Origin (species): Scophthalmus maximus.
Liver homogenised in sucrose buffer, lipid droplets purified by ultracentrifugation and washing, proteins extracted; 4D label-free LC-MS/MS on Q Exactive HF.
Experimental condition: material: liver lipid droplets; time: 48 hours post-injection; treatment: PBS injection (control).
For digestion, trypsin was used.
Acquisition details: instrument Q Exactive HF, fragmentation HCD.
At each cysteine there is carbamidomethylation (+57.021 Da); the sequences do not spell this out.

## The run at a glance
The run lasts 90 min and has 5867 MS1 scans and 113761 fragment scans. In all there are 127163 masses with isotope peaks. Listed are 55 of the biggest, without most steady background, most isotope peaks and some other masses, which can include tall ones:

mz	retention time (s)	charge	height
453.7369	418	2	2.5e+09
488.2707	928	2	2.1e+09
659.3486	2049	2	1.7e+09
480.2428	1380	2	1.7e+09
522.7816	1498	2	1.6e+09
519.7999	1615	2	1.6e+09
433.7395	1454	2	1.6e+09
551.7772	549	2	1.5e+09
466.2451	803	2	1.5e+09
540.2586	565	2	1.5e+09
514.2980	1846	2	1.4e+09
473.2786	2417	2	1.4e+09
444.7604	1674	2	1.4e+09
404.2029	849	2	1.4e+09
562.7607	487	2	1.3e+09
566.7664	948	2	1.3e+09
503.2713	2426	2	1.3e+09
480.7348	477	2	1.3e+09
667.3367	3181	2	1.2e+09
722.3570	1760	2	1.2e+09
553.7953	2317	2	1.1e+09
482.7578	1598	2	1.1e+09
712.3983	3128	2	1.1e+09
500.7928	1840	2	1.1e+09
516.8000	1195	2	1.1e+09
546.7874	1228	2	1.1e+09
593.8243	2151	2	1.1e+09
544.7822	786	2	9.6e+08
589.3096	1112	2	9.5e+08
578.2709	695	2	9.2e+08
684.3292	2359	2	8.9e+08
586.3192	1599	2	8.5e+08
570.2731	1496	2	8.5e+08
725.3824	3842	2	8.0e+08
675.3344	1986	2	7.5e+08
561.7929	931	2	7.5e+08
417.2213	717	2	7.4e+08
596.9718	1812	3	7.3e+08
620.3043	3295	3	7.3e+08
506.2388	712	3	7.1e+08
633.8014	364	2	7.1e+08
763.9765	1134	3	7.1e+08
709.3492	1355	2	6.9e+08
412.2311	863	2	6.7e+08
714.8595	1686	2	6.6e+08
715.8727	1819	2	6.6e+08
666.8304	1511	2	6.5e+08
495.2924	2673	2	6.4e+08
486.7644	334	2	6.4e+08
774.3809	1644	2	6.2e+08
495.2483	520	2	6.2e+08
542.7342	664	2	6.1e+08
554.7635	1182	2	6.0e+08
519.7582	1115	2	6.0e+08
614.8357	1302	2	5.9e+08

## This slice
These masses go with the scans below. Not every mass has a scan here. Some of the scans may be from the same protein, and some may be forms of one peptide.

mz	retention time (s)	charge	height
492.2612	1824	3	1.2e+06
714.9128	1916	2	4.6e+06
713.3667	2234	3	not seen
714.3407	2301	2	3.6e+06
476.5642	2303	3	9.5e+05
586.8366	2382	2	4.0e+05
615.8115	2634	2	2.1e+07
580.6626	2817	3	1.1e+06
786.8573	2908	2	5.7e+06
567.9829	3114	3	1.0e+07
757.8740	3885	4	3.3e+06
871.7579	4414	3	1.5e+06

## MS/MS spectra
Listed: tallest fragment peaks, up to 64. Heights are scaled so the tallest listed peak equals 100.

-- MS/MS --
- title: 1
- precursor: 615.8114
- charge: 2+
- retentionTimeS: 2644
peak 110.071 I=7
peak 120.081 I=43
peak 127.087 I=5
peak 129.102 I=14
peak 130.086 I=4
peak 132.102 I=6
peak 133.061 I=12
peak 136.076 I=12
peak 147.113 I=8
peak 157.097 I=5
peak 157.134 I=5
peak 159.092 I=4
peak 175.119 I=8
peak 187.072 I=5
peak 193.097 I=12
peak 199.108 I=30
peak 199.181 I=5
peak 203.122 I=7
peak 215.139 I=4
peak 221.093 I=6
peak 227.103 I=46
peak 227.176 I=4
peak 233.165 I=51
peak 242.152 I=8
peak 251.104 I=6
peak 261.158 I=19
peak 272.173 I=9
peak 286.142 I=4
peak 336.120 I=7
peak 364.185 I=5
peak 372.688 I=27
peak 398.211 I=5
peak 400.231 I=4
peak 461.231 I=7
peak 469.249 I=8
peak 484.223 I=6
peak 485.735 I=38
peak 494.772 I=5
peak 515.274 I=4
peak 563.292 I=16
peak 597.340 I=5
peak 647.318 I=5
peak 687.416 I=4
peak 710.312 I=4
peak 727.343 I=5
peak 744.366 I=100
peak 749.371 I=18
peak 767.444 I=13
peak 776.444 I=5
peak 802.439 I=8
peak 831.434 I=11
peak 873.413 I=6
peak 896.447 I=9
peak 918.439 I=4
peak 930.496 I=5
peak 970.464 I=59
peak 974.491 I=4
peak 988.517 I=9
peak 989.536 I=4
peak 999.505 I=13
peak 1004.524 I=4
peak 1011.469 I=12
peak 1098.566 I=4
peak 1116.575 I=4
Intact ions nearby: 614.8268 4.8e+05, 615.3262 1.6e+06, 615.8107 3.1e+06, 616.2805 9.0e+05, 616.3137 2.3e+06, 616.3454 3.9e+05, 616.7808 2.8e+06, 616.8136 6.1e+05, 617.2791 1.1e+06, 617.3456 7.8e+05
Putative peptide: LFPEPWAENK
P(correct): 99%
From: AB hydrolase-1 domain-containing protein (si:ch211-117n7.7, A0A8D3AQU7)
Fragment assignments: 147.11: y1 +K, 461.23: y4 +AEN, 647.32: y5 +W, 744.37: y6 +P, 372.69: y6++, 873.41: y7 +E, 485.74: y8++ +P, 261.16: b2 +LF, 970.46: b8, 129.10: y1-H2O, 130.09: y1-NH3, 727.34: y6-NH3, 469.25: b4-H2O, 233.17: a2, 199.11: internal PE-CO, 227.10: internal PE, 710.31: internal PEPWAE, 120.08: F immonium, 159.09: W immonium

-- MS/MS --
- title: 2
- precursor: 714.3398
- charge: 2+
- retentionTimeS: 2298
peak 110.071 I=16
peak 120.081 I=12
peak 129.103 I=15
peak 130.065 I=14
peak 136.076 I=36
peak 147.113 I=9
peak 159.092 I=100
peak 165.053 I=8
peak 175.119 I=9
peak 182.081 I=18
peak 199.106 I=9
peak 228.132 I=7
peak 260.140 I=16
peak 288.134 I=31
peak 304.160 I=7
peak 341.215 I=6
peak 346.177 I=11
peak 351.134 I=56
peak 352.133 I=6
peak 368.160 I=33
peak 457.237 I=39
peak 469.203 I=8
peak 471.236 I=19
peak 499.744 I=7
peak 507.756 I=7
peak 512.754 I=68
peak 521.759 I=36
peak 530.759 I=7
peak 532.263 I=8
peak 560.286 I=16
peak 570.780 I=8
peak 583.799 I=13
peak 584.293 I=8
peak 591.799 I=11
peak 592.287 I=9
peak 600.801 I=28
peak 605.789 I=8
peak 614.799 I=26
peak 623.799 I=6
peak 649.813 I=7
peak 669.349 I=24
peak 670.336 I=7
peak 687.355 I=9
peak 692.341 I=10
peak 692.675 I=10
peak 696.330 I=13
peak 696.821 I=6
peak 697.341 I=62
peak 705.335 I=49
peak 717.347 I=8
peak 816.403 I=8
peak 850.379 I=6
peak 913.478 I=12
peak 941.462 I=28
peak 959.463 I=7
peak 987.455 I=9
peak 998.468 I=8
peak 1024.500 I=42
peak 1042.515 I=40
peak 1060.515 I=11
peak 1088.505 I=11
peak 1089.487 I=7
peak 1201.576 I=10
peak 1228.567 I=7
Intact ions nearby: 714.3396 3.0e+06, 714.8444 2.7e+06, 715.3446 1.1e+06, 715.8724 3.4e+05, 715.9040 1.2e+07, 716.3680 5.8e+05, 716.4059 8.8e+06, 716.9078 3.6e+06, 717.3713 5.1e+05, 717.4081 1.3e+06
Putative peptide: EPLTHHPFTWY
P(correct): 99%
From: AB hydrolase-1 domain-containing protein (si:ch211-117n7.7, A0A8D3AQU7)
Fragment assignments: 182.08: y1 +Y, 368.16: y2 +W, 469.20: y3 +T, 850.38: y6 +HPF, 987.46: y7 +H, 1088.51: y8 +T, 1201.58: y9 +L, 649.81: y10++ +P, 959.46: b8, 1060.52: b9 +T, 530.76: b9++, 623.80: b10++ +W, 592.29: y9-H2O++, 560.29: b5-H2O, 697.34: b6-H2O, 941.46: b8-H2O, 471.24: b8-H2O++, 1042.52: b9-H2O, 521.76: b9-H2O++, 1228.57: b10-H2O, 614.80: b10-H2O++, 199.11: a2, 705.34: p-H2O++, 260.14: internal TW-CO, 288.13: internal TW, 110.07: H immonium, 120.08: F immonium, 136.08: Y immonium, 159.09: W immonium

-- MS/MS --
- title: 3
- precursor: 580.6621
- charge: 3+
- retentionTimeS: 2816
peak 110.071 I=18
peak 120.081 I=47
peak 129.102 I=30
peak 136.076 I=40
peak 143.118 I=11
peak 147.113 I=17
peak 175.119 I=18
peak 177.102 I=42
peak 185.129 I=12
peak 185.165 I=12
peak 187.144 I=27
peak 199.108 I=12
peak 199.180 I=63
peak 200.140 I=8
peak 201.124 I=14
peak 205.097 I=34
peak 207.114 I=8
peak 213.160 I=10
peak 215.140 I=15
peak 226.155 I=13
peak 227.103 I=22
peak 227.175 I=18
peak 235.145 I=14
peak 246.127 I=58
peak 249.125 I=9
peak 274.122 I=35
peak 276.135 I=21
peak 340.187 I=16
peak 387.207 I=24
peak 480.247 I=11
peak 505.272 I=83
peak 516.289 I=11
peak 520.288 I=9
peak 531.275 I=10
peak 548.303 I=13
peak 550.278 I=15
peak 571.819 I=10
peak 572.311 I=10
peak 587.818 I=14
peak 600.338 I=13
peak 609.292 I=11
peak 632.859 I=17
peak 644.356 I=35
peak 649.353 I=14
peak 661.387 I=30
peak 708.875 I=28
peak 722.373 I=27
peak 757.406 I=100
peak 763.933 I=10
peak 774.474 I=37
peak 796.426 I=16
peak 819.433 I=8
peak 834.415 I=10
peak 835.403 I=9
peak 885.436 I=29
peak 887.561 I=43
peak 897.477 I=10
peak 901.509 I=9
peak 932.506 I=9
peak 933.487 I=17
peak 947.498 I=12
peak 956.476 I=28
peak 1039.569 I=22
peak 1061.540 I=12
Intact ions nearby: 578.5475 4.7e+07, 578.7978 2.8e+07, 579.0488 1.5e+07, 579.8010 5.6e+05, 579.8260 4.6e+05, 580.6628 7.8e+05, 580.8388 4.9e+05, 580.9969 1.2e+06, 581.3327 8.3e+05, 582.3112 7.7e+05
Putative peptide: ILPELIQHFVHTHR
P(correct): 99%
From: AB hydrolase-1 domain-containing protein (si:ch211-117n7.7, A0A8D3AQU7)
Fragment assignments: 175.12: y1 +R, 207.11: y3++ +TH, 550.28: y4 +H, 649.35: y5 +V, 796.43: y6 +F, 933.49: y7 +H, 1061.54: y8 +Q, 531.28: y8++, 587.82: y9++ +I, 644.36: y10++ +L, 708.88: y11++ +E, 757.41: y12++ +P, 505.27: y12+++, 227.18: b2 +IL, 199.18: a2, 340.19: internal LPE, 110.07: H immonium, 120.08: F immonium
Probably co-isolated: GFAYIEFADK [z=2] - 147.11: y1, 205.10: b2, 276.14: b3, 480.25: y4, 609.29: y5, 722.37: y6, 885.44: y7, 956.48: y8

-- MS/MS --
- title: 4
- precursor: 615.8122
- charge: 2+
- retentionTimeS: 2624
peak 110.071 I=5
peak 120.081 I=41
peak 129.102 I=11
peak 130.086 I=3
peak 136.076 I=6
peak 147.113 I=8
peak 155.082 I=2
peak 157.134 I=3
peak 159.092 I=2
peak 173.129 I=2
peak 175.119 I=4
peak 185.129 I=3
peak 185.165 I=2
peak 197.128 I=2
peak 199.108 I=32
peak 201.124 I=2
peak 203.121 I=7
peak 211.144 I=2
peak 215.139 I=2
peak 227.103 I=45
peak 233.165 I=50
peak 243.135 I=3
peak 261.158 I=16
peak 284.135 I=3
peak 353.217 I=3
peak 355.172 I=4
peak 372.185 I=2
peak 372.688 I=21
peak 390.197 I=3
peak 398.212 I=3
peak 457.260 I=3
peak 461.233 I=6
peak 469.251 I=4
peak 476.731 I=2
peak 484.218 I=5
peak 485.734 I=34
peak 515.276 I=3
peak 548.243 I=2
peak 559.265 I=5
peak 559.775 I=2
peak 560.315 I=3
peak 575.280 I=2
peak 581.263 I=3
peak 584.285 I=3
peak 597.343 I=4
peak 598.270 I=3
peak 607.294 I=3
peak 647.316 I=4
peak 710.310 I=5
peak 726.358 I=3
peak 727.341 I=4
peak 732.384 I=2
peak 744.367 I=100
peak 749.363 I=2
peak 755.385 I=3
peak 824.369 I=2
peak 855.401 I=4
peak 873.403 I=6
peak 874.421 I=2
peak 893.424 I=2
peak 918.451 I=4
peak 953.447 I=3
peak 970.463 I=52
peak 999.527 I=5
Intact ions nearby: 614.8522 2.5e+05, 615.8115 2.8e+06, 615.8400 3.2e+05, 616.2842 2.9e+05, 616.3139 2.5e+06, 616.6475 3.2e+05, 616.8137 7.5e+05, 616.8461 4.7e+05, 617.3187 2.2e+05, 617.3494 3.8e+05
The same precursor as scan 1 and at about the same time. Shared peaks include scan 1's b8, y1, y4, y5, y6, y6++, y7 and y8++.
Putative peptide: LFPEPWAENK
P(correct): 99%
From: AB hydrolase-1 domain-containing protein (si:ch211-117n7.7, A0A8D3AQU7)
Fragment assignments: 147.11: y1 +K, 390.20: y3 +EN, 461.23: y4 +A, 647.32: y5 +W, 744.37: y6 +P, 372.69: y6++, 873.40: y7 +E, 485.73: y8++ +P, 559.27: y9++ +F, 261.16: b2 +LF, 970.46: b8, 129.10: y1-H2O, 130.09: y1-NH3, 372.19: y3-H2O, 726.36: y6-H2O, 727.34: y6-NH3, 855.40: y7-H2O, 953.45: y8-NH3, 476.73: y8-H2O++, 469.25: b4-H2O, 233.17: a2, 607.29: p-NH3++, 199.11: internal PE-CO, 227.10: internal PE, 484.22: internal EPWA, 710.31: internal PEPWAE, 120.08: F immonium, 159.09: W immonium

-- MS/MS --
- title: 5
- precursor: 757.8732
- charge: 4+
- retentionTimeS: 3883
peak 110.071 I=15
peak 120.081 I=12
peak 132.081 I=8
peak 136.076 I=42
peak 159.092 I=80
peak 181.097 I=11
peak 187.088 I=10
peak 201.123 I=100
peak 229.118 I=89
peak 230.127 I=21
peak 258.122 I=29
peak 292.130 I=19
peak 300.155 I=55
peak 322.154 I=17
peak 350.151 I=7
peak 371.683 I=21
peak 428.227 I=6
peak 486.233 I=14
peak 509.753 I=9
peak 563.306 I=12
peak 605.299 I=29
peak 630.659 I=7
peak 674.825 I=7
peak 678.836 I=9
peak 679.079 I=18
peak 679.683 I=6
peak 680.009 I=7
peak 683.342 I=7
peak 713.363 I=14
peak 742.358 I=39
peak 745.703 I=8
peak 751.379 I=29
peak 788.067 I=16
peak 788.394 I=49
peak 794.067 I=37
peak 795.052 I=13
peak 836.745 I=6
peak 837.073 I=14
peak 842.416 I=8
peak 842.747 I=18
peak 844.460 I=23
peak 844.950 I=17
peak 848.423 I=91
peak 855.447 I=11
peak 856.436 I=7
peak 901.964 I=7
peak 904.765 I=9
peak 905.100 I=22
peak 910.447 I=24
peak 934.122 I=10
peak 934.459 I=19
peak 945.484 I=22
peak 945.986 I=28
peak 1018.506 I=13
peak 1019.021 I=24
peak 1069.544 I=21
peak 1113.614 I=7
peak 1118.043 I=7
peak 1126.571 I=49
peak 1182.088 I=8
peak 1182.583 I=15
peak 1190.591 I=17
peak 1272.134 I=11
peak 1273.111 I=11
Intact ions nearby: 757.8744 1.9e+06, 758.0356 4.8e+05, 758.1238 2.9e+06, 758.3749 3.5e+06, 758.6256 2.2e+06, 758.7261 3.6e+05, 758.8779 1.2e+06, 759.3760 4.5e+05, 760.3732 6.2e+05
Putative peptide: DLAWYQNTFSDGRPVFIYLHGNTGTR
P(correct): 99%
From: AB hydrolase-1 domain-containing protein (si:ch211-117n7.7, A0A8D3AQU7)
Fragment assignments: 605.30: y6, 742.36: y7 +H, 371.68: y7++, 855.45: y8 +L, 428.23: y8++, 1018.51: y9 +Y, 509.75: y9++, 844.46: y15++, 563.31: y15+++, 901.96: y16++ +D, 945.48: y17++ +S, 630.66: y17+++, 1019.02: y18++ +F, 679.68: y18+++, 1069.54: y19++ +T, 713.36: y19+++, 1126.57: y20++ +N, 751.38: y20+++, 1190.59: y21++ +Q, 794.07: y21+++, 1272.13: y22++ +Y, 848.42: y22+++, 910.45: y23+++ +W, 934.12: y24+++ +A, 229.12: b2 +DL, 300.16: b3 +A, 486.23: b4 +W, 1118.04: y20-NH3++, 1182.09: y21-NH3++, 201.12: a2, 230.13: internal AW-CO, 258.12: internal AW, 292.13: internal YQ, 322.15: internal WY-CO, 350.15: internal WY, 110.07: H immonium, 120.08: F immonium, 136.08: Y immonium, 159.09: W immonium, 934.46: y24+++ 13C, 945.99: y17++ 13C, 1182.58: y21-NH3++ 13C

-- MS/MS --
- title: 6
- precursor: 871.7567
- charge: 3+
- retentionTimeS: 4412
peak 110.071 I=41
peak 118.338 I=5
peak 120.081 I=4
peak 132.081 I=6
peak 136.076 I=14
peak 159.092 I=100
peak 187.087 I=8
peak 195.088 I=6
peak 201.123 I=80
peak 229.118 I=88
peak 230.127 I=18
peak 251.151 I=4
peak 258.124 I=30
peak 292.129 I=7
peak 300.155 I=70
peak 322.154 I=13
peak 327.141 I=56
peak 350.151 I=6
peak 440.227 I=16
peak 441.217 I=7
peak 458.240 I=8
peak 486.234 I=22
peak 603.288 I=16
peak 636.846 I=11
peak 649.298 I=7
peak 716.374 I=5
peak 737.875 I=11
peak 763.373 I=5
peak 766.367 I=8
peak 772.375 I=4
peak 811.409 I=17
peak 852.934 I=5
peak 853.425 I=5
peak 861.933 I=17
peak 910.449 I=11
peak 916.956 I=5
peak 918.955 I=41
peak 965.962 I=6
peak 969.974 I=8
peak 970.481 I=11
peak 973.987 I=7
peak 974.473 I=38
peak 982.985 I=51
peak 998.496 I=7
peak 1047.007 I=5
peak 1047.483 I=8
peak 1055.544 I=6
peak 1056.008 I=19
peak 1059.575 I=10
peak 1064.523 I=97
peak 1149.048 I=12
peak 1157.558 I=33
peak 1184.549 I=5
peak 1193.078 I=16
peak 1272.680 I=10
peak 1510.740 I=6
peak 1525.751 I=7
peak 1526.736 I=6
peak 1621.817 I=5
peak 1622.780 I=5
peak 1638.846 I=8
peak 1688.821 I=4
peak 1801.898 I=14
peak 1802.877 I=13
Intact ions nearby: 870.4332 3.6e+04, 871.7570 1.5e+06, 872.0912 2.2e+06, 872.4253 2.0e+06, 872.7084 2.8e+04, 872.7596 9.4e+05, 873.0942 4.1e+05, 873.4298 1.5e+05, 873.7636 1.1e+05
Compared with scan 5, the neutral mass is about 415.22 Da lighter. Recurring here: that scan's b2, b3 and b4. Shifted by that mass, divided by the ion's charge: scan 5's y7 to 327.14 (y3 here), y8 to 440.23 (y4 here), y9 to 603.29 (y5 here), y15++ to 636.85 (y11++ here), y17++ to 737.88 (y13++ here).
Putative peptide: DLAWYQNTFSDGRPVFIYLHGN
P(correct): 99%
From: AB hydrolase-1 domain-containing protein (si:ch211-117n7.7, A0A8D3AQU7)
Fragment assignments: 327.14: y3 +HGN, 440.23: y4 +L, 603.29: y5 +Y, 716.37: y6 +I, 1272.68: y11, 636.85: y11++, 737.88: y13++ +SD, 1621.82: y14 +F, 811.41: y14++, 861.93: y15++ +T, 918.96: y16++ +N, 982.99: y17++ +Q, 1064.52: y18++ +Y, 1157.56: y19++ +W, 1193.08: y20++ +A, 229.12: b2 +DL, 300.16: b3 +A, 486.23: b4 +W, 649.30: b5 +Y, 852.93: y15-H2O++, 853.43: y15-NH3++, 910.45: y16-NH3++, 973.99: y17-H2O++, 974.47: y17-NH3++, 1056.01: y18-NH3++, 1149.05: y19-NH3++, 201.12: a2, 458.24: a4, 195.09: internal HG, 230.13: internal AW-CO, 251.15: internal LH, 258.12: internal AW, 292.13: internal YQ, 322.15: internal WY-CO, 350.15: internal WY, 110.07: H immonium, 120.08: F immonium, 136.08: Y immonium, 159.09: W immonium

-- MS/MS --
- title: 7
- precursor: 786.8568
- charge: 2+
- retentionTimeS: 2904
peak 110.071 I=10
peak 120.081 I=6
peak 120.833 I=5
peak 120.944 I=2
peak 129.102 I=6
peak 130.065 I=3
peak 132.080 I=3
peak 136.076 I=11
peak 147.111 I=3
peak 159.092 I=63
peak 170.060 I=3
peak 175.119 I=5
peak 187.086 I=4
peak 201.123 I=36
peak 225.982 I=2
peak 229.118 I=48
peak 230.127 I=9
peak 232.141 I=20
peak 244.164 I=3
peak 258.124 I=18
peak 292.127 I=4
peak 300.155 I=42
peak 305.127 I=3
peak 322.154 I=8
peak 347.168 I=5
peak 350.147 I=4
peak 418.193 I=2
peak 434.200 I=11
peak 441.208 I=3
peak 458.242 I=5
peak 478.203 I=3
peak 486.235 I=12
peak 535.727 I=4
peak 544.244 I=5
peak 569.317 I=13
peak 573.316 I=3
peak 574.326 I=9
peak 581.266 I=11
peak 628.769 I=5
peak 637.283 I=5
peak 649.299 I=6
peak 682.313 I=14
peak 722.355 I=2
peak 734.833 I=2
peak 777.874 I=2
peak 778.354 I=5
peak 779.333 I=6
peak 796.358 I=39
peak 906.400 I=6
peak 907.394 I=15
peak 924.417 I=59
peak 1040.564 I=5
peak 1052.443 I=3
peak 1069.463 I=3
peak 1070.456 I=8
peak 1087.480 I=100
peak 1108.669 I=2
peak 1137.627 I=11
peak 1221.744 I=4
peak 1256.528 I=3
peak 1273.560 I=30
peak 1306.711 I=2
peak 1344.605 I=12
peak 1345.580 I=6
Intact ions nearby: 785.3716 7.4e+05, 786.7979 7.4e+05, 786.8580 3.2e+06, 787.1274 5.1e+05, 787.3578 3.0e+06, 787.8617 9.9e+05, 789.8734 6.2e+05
Against scan 6, this peptide measures about 1040.55 Da lighter. Recurring here: scan 6's b2, b3, b4 and b5. Shifted by that mass, divided by the ion's charge: scan 6's y14 to 581.27 (y5 here), y18++ to 544.24 (y9++ here), y19++ to 637.28 (y10++ here).
Putative peptide: DLAWYQNTFSDGR
P(correct): 99%
From: AB hydrolase-1 domain-containing protein (si:ch211-117n7.7, A0A8D3AQU7)
Fragment assignments: 175.12: y1 +R, 232.14: y2 +G, 347.17: y3 +D, 434.20: y4 +S, 581.27: y5 +F, 682.31: y6 +T, 796.36: y7 +N, 924.42: y8 +Q, 1087.48: y9 +Y, 544.24: y9++, 1273.56: y10 +W, 637.28: y10++, 1344.61: y11 +A, 229.12: b2 +DL, 300.16: b3 +A, 486.24: b4 +W, 649.30: b5 +Y, 779.33: y7-NH3, 906.40: y8-H2O, 907.39: y8-NH3, 1069.46: y9-H2O, 1070.46: y9-NH3, 535.73: y9-NH3++, 1256.53: y10-NH3, 628.77: y10-NH3++, 201.12: a2, 458.24: a4, 230.13: internal AW-CO, 258.12: internal AW, 292.13: internal YQ, 322.15: internal WY-CO, 350.15: internal WY, 120.08: F immonium, 136.08: Y immonium, 159.09: W immonium

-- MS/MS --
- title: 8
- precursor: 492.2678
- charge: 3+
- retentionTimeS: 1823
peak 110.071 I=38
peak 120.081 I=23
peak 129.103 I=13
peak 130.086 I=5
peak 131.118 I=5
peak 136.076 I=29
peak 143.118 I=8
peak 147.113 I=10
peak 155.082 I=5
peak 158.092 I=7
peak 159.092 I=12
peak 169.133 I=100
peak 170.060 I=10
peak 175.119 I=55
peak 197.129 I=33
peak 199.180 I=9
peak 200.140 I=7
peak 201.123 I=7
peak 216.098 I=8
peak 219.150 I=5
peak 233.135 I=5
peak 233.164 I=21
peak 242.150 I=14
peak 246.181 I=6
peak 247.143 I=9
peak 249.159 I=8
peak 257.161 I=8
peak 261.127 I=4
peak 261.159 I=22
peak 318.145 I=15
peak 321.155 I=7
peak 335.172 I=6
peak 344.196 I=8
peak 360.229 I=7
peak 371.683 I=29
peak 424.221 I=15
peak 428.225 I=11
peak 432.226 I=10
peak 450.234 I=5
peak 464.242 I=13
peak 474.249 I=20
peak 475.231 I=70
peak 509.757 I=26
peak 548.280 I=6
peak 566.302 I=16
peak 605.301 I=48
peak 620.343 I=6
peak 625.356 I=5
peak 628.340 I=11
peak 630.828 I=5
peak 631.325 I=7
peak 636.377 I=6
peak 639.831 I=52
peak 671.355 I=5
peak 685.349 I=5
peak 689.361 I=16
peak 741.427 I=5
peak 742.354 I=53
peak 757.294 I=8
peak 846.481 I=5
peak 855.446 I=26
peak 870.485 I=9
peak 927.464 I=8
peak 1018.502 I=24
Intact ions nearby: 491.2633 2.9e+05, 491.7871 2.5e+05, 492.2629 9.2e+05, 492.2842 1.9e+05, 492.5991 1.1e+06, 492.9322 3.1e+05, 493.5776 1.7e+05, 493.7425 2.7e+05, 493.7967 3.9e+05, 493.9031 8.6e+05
Relative to scan 5, the neutral mass is about 1553.68 Da lighter. The peaks in common include scan 5's y6, y7, y7++, y8, y8++, y9 and y9++.
Putative peptide: PVFIYLHGNTGTR
P(correct): 99%
From: AB hydrolase-1 domain-containing protein (si:ch211-117n7.7, A0A8D3AQU7)
Fragment assignments: 175.12: y1 +R, 548.28: y5, 605.30: y6 +G, 742.35: y7 +H, 371.68: y7++, 855.45: y8 +L, 428.23: y8++, 1018.50: y9 +Y, 509.76: y9++, 566.30: y10++ +I, 639.83: y11++ +F, 689.36: y12++ +V, 197.13: b2 +PV, 344.20: b3 +F, 620.34: b5 +IY, 870.49: b7 +LH, 158.09: y1-NH3, 630.83: y11-H2O++, 631.33: y11-NH3++, 169.13: a2, 216.10: internal NT, 219.15: internal VF-CO, 233.16: internal FI-CO, 247.14: internal VF, 261.16: internal FI, 360.23: internal VFI, 424.22: internal FIY, 110.07: H immonium, 120.08: F immonium, 136.08: Y immonium

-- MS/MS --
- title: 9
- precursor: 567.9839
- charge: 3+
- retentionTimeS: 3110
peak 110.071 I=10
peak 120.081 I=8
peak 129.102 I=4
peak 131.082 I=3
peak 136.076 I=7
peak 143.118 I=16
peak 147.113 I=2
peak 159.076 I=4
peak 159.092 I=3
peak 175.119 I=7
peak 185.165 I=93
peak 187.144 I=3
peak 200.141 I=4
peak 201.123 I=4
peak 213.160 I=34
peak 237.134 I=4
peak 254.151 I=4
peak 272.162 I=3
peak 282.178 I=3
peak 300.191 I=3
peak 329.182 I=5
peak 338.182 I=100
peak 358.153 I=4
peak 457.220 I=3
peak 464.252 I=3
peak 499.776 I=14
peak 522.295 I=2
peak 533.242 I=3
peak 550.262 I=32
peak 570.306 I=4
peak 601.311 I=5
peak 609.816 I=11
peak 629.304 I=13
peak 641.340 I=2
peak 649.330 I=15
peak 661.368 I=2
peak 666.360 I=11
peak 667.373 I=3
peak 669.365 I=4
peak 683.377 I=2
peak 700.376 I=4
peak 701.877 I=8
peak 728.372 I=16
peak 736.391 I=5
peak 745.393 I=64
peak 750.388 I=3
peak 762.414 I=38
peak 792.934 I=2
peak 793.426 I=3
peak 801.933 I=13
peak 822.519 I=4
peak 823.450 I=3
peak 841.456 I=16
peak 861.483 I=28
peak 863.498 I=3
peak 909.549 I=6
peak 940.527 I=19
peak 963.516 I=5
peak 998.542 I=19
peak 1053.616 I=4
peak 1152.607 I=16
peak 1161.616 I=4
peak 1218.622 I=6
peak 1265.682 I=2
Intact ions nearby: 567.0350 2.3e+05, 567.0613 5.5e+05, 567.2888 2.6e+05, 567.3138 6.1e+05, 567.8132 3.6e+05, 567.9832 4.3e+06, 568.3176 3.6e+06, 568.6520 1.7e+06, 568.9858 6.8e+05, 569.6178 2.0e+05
Putative peptide: VLSALGYHVLVPDYR
P(correct): 99%
From: AB hydrolase-1 domain-containing protein (si:ch211-117n7.7, A0A8D3AQU7)
Fragment assignments: 175.12: y1 +R, 338.18: y2 +Y, 550.26: y4 +PD, 649.33: y5 +V, 762.41: y6 +L, 861.48: y7 +V, 998.54: y8 +H, 499.78: y8++, 1218.62: y10 +GY, 609.82: y10++, 666.36: y11++ +L, 701.88: y12++ +A, 745.39: y13++ +S, 801.93: y14++ +L, 213.16: b2 +VL, 300.19: b3 +S, 841.46: b8, 940.53: b9 +V, 1053.62: b10 +L, 736.39: y13-H2O++, 792.93: y14-H2O++, 793.43: y14-NH3++, 282.18: b3-H2O, 823.45: b8-H2O, 185.17: a2, 131.08: internal SA-CO, 159.08: internal SA, 201.12: internal LS, 237.13: internal HV, 254.15: internal LSA-H2O, 272.16: internal LSA, 329.18: internal SALG, 358.15: internal GYH, 457.22: internal GYHV, 110.07: H immonium, 136.08: Y immonium

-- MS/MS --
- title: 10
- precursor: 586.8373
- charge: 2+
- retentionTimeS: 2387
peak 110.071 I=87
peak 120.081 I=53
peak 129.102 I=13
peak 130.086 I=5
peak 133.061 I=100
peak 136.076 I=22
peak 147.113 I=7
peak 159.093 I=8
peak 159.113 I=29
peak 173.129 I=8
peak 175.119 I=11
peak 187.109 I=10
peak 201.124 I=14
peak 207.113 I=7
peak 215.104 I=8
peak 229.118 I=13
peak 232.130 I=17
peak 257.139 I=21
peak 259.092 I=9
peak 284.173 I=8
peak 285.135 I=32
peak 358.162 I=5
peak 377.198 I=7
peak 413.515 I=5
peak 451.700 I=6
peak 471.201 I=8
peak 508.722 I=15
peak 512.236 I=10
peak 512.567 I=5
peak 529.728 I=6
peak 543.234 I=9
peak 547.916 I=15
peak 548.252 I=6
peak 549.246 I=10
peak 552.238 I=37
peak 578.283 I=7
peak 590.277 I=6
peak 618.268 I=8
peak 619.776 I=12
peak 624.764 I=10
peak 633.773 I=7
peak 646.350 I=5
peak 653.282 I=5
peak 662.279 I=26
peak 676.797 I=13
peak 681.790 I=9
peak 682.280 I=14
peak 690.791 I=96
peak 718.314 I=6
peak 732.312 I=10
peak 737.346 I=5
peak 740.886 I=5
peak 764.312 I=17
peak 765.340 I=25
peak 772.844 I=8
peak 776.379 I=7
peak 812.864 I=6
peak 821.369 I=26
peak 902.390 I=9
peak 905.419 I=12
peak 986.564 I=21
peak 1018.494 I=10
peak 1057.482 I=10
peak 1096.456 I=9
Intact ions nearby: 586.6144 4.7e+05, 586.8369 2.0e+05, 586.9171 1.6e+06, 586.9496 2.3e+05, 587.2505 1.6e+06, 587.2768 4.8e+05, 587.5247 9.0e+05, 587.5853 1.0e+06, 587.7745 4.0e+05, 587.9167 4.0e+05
Putative peptide: SVSADNLLVVR
P(correct): 45%
Also possible: another sequence or form, probability 55%
From: Cyclin-Y (F2P81_019394, A0A2U9CWJ6), if the peptide is right
Fragment assignments: 175.12: y1 +R, 986.56: y9, 187.11: b2 +SV, 159.11: a2
Probably co-isolated: IDSTWHLEQVGDAMR [z=3] - 229.12: b2, 377.20: y3, 549.25: y5, 905.42: y8, 1018.49: y9

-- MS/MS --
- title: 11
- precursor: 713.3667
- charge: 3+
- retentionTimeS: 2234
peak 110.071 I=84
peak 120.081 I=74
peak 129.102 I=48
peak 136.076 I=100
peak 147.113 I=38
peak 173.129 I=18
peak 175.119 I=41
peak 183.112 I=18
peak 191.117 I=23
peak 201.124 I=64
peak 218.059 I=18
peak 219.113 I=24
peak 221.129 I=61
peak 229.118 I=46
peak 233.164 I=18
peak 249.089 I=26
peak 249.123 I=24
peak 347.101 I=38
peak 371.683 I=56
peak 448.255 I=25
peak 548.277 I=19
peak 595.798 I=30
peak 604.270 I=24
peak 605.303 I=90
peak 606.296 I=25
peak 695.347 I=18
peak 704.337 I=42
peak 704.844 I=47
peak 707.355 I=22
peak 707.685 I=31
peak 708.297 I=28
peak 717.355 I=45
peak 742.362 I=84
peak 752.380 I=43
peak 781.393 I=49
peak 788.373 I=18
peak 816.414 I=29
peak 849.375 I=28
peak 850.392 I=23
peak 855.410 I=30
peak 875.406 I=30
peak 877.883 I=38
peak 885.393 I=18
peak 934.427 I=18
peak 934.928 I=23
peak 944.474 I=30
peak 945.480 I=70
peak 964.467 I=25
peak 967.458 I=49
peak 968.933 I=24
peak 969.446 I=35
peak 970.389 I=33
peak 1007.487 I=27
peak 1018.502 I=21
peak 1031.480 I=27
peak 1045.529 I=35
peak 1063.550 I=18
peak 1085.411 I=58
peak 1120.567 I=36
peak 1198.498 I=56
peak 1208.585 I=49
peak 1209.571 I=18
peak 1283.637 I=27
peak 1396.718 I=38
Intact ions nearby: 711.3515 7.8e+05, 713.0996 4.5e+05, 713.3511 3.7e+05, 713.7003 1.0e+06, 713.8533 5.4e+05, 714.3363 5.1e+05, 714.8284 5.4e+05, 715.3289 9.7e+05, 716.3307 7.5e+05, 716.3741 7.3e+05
Against scan 8, the neutral mass is about 663.30 Da heavier. Shared peaks include that scan's y1, y5, y6, y7, y7++ and y9. Moved by the same mass: scan 8's b3 to 1007.49 (b9 here), b5 to 1283.64 (b11 here).
Putative peptide: TFSDGRPVFIYLHGNTGTR
P(correct): 90%
From: AB hydrolase-1 domain-containing protein (si:ch211-117n7.7, A0A8D3AQU7)
Fragment assignments: 175.12: y1 +R, 548.28: y5, 605.30: y6 +G, 742.36: y7 +H, 371.68: y7++, 1018.50: y9 +YL, 945.48: y17++, 249.12: b2 +TF, 1007.49: b9, 1120.57: b10 +I, 1283.64: b11 +Y, 1396.72: b12 +L, 221.13: a2, 707.36: p-H2O+++, 707.69: p-NH3+++, 110.07: H immonium, 120.08: F immonium, 136.08: Y immonium

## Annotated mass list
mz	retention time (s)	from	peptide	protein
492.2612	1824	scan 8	PVFIYLHGNTGTR	si:ch211-117n7.7
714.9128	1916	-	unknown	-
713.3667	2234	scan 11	TFSDGRPVFIYLHGNTGTR	si:ch211-117n7.7
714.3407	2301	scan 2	EPLTHHPFTWY	si:ch211-117n7.7
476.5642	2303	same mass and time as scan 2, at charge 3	EPLTHHPFTWY	si:ch211-117n7.7
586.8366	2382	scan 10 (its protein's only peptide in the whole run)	SVSADNLLVVR (only a guess)	Cyclin-Y (A0A2U9CWJ6), if the peptide is right (rests on one peptide)
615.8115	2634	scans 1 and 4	LFPEPWAENK	si:ch211-117n7.7
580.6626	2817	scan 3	ILPELIQHFVHTHR	si:ch211-117n7.7
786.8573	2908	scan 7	DLAWYQNTFSDGR	si:ch211-117n7.7
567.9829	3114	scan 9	VLSALGYHVLVPDYR	si:ch211-117n7.7
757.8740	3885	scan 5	DLAWYQNTFSDGRPVFIYLHGNTGTR	si:ch211-117n7.7
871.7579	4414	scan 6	DLAWYQNTFSDGRPVFIYLHGN	si:ch211-117n7.7

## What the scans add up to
- Scans 1, 2, 3, 4, 5, 6, 7, 8, 9 and 11: 9 peptides of AB hydrolase-1 domain-containing protein (si:ch211-117n7.7, A0A8D3AQU7). These scans cover residues 56-69, 120-145, 156-170, 244-254 and 264-273 of its 358 residues.